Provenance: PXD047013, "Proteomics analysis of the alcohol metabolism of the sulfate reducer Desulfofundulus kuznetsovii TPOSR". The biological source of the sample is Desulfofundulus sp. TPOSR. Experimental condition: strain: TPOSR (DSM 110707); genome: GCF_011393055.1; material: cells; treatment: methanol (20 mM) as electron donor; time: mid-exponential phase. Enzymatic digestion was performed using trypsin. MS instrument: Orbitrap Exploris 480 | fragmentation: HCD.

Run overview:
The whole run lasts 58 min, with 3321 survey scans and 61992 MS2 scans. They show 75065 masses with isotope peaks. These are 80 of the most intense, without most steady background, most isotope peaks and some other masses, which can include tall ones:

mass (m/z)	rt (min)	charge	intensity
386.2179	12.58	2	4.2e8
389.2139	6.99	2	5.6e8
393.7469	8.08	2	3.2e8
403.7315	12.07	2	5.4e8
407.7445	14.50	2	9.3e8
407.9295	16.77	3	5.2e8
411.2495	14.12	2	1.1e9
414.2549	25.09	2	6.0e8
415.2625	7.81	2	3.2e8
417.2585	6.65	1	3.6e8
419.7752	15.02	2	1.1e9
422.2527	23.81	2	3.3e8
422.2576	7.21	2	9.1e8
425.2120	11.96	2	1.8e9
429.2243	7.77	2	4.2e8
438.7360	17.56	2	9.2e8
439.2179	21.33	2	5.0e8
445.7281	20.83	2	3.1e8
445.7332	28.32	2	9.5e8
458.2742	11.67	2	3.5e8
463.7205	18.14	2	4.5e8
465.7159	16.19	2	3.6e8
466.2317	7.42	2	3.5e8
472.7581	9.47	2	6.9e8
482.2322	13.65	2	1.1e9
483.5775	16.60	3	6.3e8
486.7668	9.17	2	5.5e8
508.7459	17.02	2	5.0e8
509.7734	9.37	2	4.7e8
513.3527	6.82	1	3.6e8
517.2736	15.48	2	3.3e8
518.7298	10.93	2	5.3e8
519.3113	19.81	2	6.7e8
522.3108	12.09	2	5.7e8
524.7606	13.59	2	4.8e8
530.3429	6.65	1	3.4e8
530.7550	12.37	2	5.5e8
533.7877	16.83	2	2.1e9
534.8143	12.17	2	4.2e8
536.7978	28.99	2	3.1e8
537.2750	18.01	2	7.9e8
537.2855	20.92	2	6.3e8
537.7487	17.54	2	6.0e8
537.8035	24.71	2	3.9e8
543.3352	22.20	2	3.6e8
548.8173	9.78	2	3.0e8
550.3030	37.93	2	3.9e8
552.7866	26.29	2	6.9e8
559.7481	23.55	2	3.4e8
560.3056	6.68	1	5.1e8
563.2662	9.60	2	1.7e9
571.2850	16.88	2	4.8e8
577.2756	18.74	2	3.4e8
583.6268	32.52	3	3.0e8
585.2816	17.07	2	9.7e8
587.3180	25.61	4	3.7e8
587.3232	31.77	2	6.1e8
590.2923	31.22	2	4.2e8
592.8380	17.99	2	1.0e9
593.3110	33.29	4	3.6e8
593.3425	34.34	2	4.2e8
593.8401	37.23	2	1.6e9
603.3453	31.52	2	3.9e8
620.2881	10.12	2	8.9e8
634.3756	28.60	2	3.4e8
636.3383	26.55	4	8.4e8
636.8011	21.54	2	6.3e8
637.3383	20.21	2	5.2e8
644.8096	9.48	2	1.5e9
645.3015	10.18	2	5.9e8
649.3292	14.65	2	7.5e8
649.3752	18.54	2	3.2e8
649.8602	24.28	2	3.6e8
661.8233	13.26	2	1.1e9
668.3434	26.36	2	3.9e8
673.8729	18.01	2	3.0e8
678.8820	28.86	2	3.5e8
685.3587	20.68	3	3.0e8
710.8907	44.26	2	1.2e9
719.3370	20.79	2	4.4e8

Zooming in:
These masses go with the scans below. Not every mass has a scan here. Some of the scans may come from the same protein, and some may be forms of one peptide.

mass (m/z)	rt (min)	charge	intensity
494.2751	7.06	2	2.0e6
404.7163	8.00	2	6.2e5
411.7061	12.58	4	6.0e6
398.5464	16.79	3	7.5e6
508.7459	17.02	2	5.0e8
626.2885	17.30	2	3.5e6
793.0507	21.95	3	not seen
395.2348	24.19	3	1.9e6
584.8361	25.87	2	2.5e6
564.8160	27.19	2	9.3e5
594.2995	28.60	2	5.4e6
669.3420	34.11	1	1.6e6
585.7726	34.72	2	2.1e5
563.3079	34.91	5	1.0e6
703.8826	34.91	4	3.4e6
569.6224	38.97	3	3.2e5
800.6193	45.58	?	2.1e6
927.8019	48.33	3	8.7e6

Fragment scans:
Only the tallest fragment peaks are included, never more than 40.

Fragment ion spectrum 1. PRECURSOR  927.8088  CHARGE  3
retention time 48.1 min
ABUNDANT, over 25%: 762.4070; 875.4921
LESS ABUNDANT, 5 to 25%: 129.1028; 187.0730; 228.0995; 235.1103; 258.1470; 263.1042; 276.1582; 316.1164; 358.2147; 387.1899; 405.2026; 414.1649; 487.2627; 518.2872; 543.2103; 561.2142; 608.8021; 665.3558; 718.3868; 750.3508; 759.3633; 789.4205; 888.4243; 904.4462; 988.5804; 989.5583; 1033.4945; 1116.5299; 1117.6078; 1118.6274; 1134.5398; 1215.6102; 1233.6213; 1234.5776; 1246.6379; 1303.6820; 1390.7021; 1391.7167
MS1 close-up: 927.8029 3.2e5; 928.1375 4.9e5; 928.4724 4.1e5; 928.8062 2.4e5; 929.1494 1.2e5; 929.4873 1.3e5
Proposed sequence: DFVDKIADETVGTSGEEILPFLEEK (probable, 90%)
Peaks accounted for: 129.1028 = y1-H2O, 187.0730 = AD internal, 235.1103 = a2, 258.1470 = y2-H2O, 263.1042 = b2, 276.1582 = y2, 316.1164 = ADE internal, 358.2147 = LPF internal, 387.1899 = y3-H2O, 405.2026 = y3, 487.2627 = PFLE internal, 518.2872 = y4, 608.8021 = b11-NH3^2+, 665.3558 = y5, 718.3868 = b6, 759.3633 = b15-H2O^2+, 762.4070 = y6, 789.4205 = b7, 875.4921 = y7, 904.4462 = b8, 988.5804 = y8, 1033.4945 = b9, 1116.5299 = b10-H2O, 1117.6078 = y9, 1134.5398 = b10, 1215.6102 = b11-H2O, 1233.6213 = b11, 1303.6820 = y11, 1390.7021 = y12, 1391.7167 = y12 M+1

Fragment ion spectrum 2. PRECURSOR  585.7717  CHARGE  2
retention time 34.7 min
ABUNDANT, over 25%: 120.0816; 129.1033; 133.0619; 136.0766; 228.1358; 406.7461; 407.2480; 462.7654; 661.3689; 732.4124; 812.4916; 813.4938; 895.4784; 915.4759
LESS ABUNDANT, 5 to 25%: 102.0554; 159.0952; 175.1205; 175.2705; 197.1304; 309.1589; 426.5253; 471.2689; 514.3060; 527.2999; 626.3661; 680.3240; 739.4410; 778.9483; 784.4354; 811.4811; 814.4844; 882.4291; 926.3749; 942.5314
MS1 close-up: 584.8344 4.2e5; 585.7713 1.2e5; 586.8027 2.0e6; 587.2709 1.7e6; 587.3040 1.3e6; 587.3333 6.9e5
Proposed sequence: not identified

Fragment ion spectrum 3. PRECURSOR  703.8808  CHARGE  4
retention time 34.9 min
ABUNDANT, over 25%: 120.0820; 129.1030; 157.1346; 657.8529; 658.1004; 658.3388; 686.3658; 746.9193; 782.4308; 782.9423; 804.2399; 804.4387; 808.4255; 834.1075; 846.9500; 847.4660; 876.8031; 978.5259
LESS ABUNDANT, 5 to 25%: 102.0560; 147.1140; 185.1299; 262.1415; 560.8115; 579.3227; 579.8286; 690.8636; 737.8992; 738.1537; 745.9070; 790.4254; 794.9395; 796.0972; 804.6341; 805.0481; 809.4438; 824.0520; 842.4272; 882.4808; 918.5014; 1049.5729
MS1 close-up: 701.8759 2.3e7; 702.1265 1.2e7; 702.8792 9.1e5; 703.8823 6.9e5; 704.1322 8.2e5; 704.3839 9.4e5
Proposed sequence: ALKDQLRPQLEEAAEAAGLGKDFVDK (probable, 90%)
Peaks accounted for: 102.0560 = imm(E), 120.0820 = imm(F), 129.1030 = y1-H2O, 147.1140 = y1, 157.1346 = a2, 185.1299 = b2, 262.1415 = y2, 560.8115 = y11^2+, 657.8529 = y24^4+, 658.1004 = y24^4+ M+1, 737.8992 = b13-H2O^2+, 746.9193 = b13^2+, 782.4308 = b14^2+, 790.4254 = y7-H2O, 808.4255 = y7, 834.1075 = y23^3+, 846.9500 = b15^2+, 876.8031 = y24^3+, 882.4808 = b16^2+, 978.5259 = y9, 1049.5729 = y10

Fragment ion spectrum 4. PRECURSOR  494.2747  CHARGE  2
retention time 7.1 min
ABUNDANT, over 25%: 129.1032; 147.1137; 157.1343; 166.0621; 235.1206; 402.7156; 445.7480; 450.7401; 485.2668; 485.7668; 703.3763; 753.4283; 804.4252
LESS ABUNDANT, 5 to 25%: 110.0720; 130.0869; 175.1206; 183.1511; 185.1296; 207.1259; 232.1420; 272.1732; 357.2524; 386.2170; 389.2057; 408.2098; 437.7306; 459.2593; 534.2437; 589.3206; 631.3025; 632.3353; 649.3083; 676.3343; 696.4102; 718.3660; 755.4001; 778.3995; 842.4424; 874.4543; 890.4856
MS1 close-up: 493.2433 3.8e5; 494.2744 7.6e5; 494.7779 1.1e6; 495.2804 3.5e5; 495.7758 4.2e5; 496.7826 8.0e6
Proposed sequence: PHGPNQPIK (confident, 99%)
Peaks accounted for: 110.0720 = imm(H), 129.1032 = y1-H2O, 130.0869 = y1-NH3, 147.1137 = y1, 207.1259 = a2, 235.1206 = b2, 357.2524 = y3, 445.7480 = y8^2+, 485.2668 = precursor-H2O^2+, 485.7668 = precursor-NH3^2+, 631.3025 = b6, 696.4102 = y6, 753.4283 = y7, 890.4856 = y8

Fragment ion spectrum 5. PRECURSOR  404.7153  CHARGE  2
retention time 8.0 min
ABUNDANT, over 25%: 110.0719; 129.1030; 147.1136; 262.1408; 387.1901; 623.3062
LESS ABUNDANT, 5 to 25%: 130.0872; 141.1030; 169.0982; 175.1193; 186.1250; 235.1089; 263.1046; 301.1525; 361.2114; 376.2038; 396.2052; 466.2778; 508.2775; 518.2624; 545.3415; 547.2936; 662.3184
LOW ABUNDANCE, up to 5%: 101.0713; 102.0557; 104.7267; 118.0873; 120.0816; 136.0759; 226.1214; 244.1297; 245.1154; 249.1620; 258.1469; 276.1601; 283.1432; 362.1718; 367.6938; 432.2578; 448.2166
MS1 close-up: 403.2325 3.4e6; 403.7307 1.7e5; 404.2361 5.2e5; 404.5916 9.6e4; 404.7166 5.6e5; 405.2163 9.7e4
Proposed sequence: GKDFVDK (confident, 99%)
Peaks accounted for: 120.0816 = imm(F), 129.1030 = y1-H2O, 130.0872 = y1-NH3, 147.1136 = y1, 169.0982 = b2-NH3, 186.1250 = b2, 235.1089 = DF-CO internal, 244.1297 = y2-H2O, 245.1154 = y2-NH3, 262.1408 = y2, 263.1046 = DF internal, 283.1432 = b3-H2O, 301.1525 = b3, 361.2114 = y3, 362.1718 = DFV internal, 367.6938 = y6-NH3^2+, 376.2038 = y6^2+, 396.2052 = precursor-NH3^2+, 448.2166 = b4, 508.2775 = y4, 547.2936 = b5, 623.3062 = y5, 662.3184 = b6

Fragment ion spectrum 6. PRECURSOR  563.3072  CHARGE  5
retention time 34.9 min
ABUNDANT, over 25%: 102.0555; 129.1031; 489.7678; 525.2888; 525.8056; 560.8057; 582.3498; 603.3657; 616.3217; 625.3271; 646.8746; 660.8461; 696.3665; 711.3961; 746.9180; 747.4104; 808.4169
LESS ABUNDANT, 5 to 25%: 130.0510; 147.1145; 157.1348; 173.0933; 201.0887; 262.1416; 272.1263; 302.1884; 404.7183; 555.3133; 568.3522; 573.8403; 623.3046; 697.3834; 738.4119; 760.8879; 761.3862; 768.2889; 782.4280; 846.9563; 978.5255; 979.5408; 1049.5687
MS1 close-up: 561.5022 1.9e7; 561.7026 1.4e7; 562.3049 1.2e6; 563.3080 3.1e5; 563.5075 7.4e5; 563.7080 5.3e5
Same neutral mass as scan 3, in a different charge state and at about the same time. Recurring here: scan 3's b14^2+, b15^2+, y1, y2, y7, y9, y10 and y11^2+.
Proposed sequence: ALKDQLRPQLEEAAEAAGLGKDFVDK (confident, 99%)
Peaks accounted for: 102.0555 = imm(E), 129.1031 = y1-H2O, 147.1145 = y1, 157.1348 = a2, 173.0933 = EA-CO internal, 201.0887 = EA internal, 262.1416 = y2, 272.1263 = EAA internal, 404.7183 = y7^2+, 489.7678 = y9^2+, 525.2888 = y10^2+, 525.8056 = b9^2+, 560.8057 = y11^2+, 573.8403 = b10-NH3^2+, 582.3498 = b10^2+, 616.3217 = y12-H2O^2+, 623.3046 = y5, 625.3271 = y12^2+, 646.8746 = b11^2+, 660.8461 = y13^2+, 696.3665 = y14^2+, 711.3961 = b12^2+, 738.4119 = b13-NH3^2+, 746.9180 = b13^2+, 760.8879 = y15^2+, 761.3862 = y15^2+ M+1, 782.4280 = b14^2+, 808.4169 = y7, 846.9563 = b15^2+, 978.5255 = y9, 1049.5687 = y10

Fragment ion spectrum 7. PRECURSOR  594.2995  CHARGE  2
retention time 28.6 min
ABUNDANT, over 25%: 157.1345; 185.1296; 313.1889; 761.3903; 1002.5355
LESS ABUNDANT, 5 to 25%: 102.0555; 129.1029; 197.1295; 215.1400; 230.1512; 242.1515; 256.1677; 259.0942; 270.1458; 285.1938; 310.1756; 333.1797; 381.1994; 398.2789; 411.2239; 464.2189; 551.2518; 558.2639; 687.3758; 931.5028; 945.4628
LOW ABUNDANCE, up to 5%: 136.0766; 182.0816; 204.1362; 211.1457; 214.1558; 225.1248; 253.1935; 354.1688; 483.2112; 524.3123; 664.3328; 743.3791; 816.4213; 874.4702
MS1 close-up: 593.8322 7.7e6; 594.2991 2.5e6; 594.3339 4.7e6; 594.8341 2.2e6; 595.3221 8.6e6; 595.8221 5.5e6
Proposed sequence: EIEEYLTKY (possible, 50%); ELEEYLTKY (possible, 50%)
I/L variants: identical fragment masses.
Peaks accounted for (first sequence): 102.0555 = a1, 136.0766 = imm(Y), 182.0816 = y1, 215.1400 = a2, 225.1248 = b2-H2O, 310.1756 = y2, 354.1688 = b3-H2O, 411.2239 = y3, 483.2112 = b4-H2O, 524.3123 = y4, 687.3758 = y5, 816.4213 = y6, 945.4628 = y7

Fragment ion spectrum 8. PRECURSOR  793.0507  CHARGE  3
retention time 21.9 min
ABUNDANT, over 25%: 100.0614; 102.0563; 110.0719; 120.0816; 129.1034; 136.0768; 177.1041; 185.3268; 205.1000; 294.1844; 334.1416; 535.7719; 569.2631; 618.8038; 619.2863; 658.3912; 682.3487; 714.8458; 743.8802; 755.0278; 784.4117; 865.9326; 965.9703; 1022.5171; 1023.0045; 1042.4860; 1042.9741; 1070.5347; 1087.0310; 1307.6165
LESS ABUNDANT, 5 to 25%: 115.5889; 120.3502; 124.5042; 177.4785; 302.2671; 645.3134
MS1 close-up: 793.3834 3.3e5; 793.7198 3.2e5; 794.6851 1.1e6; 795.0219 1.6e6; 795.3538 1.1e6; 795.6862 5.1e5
Proposed sequence: GFEIEASHHEVAPGQHEIDFK (probable, 90%)
Peaks accounted for: 102.0563 = imm(E), 110.0719 = imm(H), 120.0816 = imm(F), 129.1034 = y1-H2O, 177.1041 = a2, 205.1000 = b2, 294.1844 = y2, 334.1416 = b3, 535.7719 = y9^2+, 569.2631 = b10^2+, 618.8038 = b11^2+, 645.3134 = b12-H2O^2+, 865.9326 = y15^2+, 965.9703 = y17^2+, 1022.5171 = y18^2+, 1042.4860 = b19^2+, 1070.5347 = y9, 1087.0310 = y19^2+, 1307.6165 = b12

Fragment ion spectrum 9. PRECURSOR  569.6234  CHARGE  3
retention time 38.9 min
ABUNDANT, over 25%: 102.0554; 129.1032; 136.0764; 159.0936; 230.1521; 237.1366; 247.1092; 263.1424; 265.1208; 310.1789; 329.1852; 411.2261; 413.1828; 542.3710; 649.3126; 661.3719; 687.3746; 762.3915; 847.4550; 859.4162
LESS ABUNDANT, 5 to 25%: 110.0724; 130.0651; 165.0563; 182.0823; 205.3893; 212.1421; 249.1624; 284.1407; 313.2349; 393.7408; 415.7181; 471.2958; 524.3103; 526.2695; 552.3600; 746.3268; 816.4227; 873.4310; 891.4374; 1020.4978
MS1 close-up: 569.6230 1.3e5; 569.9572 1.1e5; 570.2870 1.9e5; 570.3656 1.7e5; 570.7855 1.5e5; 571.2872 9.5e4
Proposed sequence: VHPWEIEEYLTKY (possible, 50%); VHPWELEEYLTKY (possible, 50%)
I/L variants: identical fragment masses.
Peaks accounted for (first sequence): 102.0554 = imm(E), 110.0724 = imm(H), 136.0764 = imm(Y), 159.0936 = imm(W), 182.0823 = y1, 212.1421 = TK-H2O internal, 230.1521 = TK internal, 237.1366 = b2, 284.1407 = PW internal, 310.1789 = y2, 411.2261 = y3, 413.1828 = PWE internal, 524.3103 = y4, 526.2695 = PWEI internal, 649.3126 = b5, 687.3746 = y5, 762.3915 = b6, 816.4227 = y6, 873.4310 = b7-H2O, 891.4374 = b7, 1020.4978 = b8

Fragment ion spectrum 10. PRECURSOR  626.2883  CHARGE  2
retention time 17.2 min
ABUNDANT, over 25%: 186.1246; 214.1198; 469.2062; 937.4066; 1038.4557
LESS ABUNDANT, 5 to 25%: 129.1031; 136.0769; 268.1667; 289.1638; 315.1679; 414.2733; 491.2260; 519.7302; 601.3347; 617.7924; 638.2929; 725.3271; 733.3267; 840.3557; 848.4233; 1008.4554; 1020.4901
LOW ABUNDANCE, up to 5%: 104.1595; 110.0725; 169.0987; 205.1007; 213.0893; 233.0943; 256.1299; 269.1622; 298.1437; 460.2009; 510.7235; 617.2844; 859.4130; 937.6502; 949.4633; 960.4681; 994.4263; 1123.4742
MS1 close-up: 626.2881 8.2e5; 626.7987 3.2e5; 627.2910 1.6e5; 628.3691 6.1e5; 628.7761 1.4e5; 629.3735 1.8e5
Proposed sequence: NVTPDSFSDGGR (confident, 99%)
Peaks accounted for: 186.1246 = a2, 213.0893 = PD internal, 214.1198 = b2, 289.1638 = y3, 298.1437 = b3-NH3, 315.1679 = b3, 460.2009 = y9-H2O^2+, 469.2062 = y9^2+, 491.2260 = y5, 510.7235 = y10-H2O^2+, 519.7302 = y10^2+, 617.2844 = precursor-H2O^2+, 638.2929 = y6, 725.3271 = y7, 840.3557 = y8, 937.4066 = y9, 1038.4557 = y10

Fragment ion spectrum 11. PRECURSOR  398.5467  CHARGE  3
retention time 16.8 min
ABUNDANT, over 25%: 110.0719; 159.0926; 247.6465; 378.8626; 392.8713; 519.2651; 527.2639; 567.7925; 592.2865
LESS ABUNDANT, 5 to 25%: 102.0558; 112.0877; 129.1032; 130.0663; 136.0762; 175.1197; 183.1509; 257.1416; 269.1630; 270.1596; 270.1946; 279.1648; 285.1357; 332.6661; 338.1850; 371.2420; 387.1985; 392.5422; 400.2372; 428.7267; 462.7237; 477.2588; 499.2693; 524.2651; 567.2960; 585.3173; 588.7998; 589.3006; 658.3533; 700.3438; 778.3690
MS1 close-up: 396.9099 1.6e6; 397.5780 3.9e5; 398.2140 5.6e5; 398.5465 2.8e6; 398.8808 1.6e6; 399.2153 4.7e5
Proposed sequence: RIEWDRYR (confident, 99%)
Peaks accounted for: 102.0558 = imm(E), 112.0877 = imm(R-NH3), 136.0762 = imm(Y), 159.0926 = imm(W), 175.1197 = y1, 247.6465 = y3^2+, 270.1946 = b2, 338.1850 = y2, 371.2420 = a3, 392.5422 = precursor-H2O^3+, 392.8713 = precursor-NH3^3+, 428.7267 = b6^2+, 462.7237 = y6^2+, 477.2588 = y3-NH3, 519.2651 = y7^2+, 585.3173 = b4, 592.2865 = y4-NH3, 700.3438 = b5, 778.3690 = y5-NH3

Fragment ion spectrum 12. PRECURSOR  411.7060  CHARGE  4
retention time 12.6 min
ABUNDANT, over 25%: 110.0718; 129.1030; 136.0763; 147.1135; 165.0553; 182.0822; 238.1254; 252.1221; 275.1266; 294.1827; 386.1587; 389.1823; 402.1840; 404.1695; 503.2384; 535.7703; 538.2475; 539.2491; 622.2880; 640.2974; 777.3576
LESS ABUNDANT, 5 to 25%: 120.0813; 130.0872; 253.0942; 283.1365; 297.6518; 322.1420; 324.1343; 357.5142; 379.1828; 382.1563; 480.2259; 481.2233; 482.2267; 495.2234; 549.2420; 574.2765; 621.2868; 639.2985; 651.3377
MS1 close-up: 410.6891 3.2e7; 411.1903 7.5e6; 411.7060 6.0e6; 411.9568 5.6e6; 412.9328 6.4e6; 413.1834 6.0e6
Against scan 8, this peptide measures about 733.34 Da lighter. Shared peaks include scan 8's y2 and y9^2+. Shifted by that mass: that scan's b12 to 574.2765 (b5 here).
Proposed sequence: HHEVAPGQHEIDFK (confident, 99%)
Peaks accounted for: 110.0718 = imm(H), 120.0813 = imm(F), 129.1030 = y1-H2O, 130.0872 = y1-NH3, 147.1135 = y1, 252.1221 = b4^2+, 275.1266 = b2, 294.1827 = y2, 357.5142 = y9^3+, 386.1587 = b3-H2O, 404.1695 = b3, 495.2234 = HEID internal, 503.2384 = b4, 535.7703 = y9^2+, 549.2420 = PGQHE internal, 574.2765 = b5, 651.3377 = y5

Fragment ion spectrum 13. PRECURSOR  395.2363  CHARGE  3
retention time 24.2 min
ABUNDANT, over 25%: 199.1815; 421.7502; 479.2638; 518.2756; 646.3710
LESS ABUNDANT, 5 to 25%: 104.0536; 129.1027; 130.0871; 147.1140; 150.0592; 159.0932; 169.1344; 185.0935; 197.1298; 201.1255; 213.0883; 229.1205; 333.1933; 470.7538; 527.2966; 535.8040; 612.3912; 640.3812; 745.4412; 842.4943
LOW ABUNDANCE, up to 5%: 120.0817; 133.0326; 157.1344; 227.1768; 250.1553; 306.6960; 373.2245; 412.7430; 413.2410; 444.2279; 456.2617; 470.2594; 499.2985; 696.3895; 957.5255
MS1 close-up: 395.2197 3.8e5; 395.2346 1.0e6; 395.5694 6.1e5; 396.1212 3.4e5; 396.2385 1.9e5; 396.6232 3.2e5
Proposed sequence: LIDPVKGQWK (confident, 99%)
Peaks accounted for: 129.1027 = y1-H2O, 130.0871 = y1-NH3, 147.1140 = y1, 159.0932 = imm(W), 169.1344 = PV-CO internal, 185.0935 = DP-CO internal, 197.1298 = PV internal, 199.1815 = a2, 201.1255 = ID-CO internal, 213.0883 = DP internal, 227.1768 = b2, 229.1205 = ID internal, 333.1933 = y2, 373.2245 = y6^2+, 413.2410 = y7-NH3^2+, 421.7502 = y7^2+, 444.2279 = y3-NH3, 470.2594 = y8-H2O^2+, 470.7538 = y8-NH3^2+, 479.2638 = y8^2+, 518.2756 = y4, 527.2966 = y9-NH3^2+, 535.8040 = y9^2+, 646.3710 = y5, 696.3895 = PVKGQW internal, 745.4412 = y6, 842.4943 = y7, 957.5255 = y8

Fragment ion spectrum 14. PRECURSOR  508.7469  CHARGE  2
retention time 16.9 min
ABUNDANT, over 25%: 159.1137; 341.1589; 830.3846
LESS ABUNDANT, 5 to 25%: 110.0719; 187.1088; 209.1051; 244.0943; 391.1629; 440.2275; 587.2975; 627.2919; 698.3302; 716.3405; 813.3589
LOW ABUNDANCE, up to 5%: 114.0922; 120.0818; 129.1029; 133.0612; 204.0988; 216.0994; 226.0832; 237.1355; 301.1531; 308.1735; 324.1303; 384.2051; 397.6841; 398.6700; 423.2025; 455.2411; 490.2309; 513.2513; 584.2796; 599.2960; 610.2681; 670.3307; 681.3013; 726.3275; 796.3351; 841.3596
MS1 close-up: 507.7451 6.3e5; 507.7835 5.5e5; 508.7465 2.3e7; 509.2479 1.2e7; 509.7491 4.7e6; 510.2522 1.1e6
Proposed sequence: SVNEFVHAN (confident, 99%)
Peaks accounted for: 110.0719 = imm(H), 120.0818 = imm(F), 133.0612 = y1, 159.1137 = a2, 187.1088 = b2, 204.0988 = y2, 209.1051 = HA internal, 216.0994 = NE-CO internal, 226.0832 = NE-H2O internal, 237.1355 = VH internal, 244.0943 = NE internal, 301.1531 = b3, 308.1735 = VHA internal, 324.1303 = y3-NH3, 341.1589 = y3, 384.2051 = FVH internal, 391.1629 = NEF internal, 423.2025 = y4-NH3, 440.2275 = y4, 455.2411 = FVHA internal, 490.2309 = VNEF internal, 513.2513 = EFVH internal, 587.2975 = y5, 698.3302 = y6-H2O, 716.3405 = y6, 813.3589 = y7-NH3, 830.3846 = y7

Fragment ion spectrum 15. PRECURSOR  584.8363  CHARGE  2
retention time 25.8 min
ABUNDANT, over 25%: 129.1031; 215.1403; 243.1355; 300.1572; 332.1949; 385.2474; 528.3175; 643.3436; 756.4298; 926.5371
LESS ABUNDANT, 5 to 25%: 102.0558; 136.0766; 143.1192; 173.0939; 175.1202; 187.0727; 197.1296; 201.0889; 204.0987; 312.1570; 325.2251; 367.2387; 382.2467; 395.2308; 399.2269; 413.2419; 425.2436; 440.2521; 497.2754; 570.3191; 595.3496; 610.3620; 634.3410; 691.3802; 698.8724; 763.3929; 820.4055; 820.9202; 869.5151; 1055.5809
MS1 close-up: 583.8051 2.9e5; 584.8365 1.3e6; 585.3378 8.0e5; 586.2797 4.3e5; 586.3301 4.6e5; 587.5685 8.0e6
Proposed sequence: LEGLIDPVKGQ (confident, 99%)
Peaks accounted for: 102.0558 = imm(E), 187.0727 = y2-NH3, 197.1296 = PV internal, 204.0987 = y2, 215.1403 = a2, 243.1355 = b2, 300.1572 = b3, 312.1570 = DPV internal, 325.2251 = PVK internal, 332.1949 = y3, 382.2467 = PVKG internal, 385.2474 = a4, 395.2308 = b4-H2O, 399.2269 = GLID internal, 413.2419 = b4, 425.2436 = IDPV internal, 440.2521 = DPVK internal, 528.3175 = y5, 643.3436 = y6, 756.4298 = y7, 869.5151 = y8, 926.5371 = y9, 1055.5809 = y10

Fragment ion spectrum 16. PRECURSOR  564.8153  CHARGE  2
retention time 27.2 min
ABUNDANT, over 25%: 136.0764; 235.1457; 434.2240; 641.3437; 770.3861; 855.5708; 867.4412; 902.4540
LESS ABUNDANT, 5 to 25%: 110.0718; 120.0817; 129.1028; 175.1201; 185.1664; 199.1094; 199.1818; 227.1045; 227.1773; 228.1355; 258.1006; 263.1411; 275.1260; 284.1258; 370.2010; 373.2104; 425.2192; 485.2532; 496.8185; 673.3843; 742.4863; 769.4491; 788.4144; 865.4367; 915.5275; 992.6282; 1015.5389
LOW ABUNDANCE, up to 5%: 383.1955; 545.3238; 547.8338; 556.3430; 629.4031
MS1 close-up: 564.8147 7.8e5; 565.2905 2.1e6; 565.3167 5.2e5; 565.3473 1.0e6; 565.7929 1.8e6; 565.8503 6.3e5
Proposed sequence: IINDQWALR (confident, 99%)
Peaks accounted for: 175.1201 = y1, 199.1818 = a2, 227.1773 = b2, 545.3238 = y4, 673.3843 = y5, 770.3861 = b6, 788.4144 = y6, 902.4540 = y7, 1015.5389 = y8

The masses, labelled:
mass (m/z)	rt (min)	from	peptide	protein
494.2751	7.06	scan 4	PHGPNQPIK	CO-methylating acetyl-CoA synthase (A0A1M6DN89)
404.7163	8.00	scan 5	GKDFVDK	CO-methylating acetyl-CoA synthase (A0A1M6DN89)
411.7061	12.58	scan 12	HHEVAPGQHEIDFK	Glutamine synthetase (A0A1M6JKN4)
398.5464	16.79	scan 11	RIEWDRYR	Glutamine synthetase (A0A1M6JKN4)
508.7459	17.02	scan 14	SVNEFVHAN	CO-methylating acetyl-CoA synthase (A0A1M6DN89)
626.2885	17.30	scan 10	NVTPDSFSDGGR	Dihydropteroate synthase (A0A1M6DY68)
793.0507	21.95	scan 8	GFEIEASHHEVAPGQHEIDFK	Glutamine synthetase (A0A1M6JKN4)
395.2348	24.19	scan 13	LIDPVKGQWK	CO-methylating acetyl-CoA synthase (A0A1M6DN89)
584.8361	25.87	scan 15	LEGLIDPVKGQ	CO-methylating acetyl-CoA synthase (A0A1M6DN89)
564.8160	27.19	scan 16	IINDQWALR	Dihydropteroate synthase (A0A1M6DY68)
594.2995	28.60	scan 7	EIEEYLTKY (I or L uncertain)	Glutamine synthetase (A0A1M6JKN4)
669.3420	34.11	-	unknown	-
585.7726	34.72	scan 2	unknown	-
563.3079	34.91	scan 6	ALKDQLRPQLEEAAEAAGLGKDFVDK	CO-methylating acetyl-CoA synthase (A0A1M6DN89)
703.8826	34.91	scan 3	ALKDQLRPQLEEAAEAAGLGKDFVDK	CO-methylating acetyl-CoA synthase (A0A1M6DN89)
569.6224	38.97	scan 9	VHPWEIEEYLTKY (I or L uncertain)	Glutamine synthetase (A0A1M6JKN4)
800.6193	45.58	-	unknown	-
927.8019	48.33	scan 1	DFVDKIADETVGTSGEEILPFLEEK	CO-methylating acetyl-CoA synthase (A0A1M6DN89)

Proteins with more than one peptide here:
- Scans 1, 3, 4, 5, 6, 13, 14 and 15: 7 peptides of CO-methylating acetyl-CoA synthase (SAMN02745219_00980, A0A1M6DN89, Desulfofundulus thermosubterraneus). These scans cover residues 547-577 and 676-721 of its 732 residues.
- Scans 7, 8, 9, 11 and 12: 5 peptides of Glutamine synthetase (SAMN02745219_02635, A0A1M6JKN4, Desulfofundulus thermosubterraneus). These scans cover residues 179-199, 421-428 and 431-443 of its 443 residues.
- Scans 10 and 16: 2 peptides of Dihydropteroate synthase (SAMN02745219_01051, A0A1M6DY68, Desulfofundulus thermosubterraneus). These scans cover residues 147-158 and 238-246 of its 404 residues.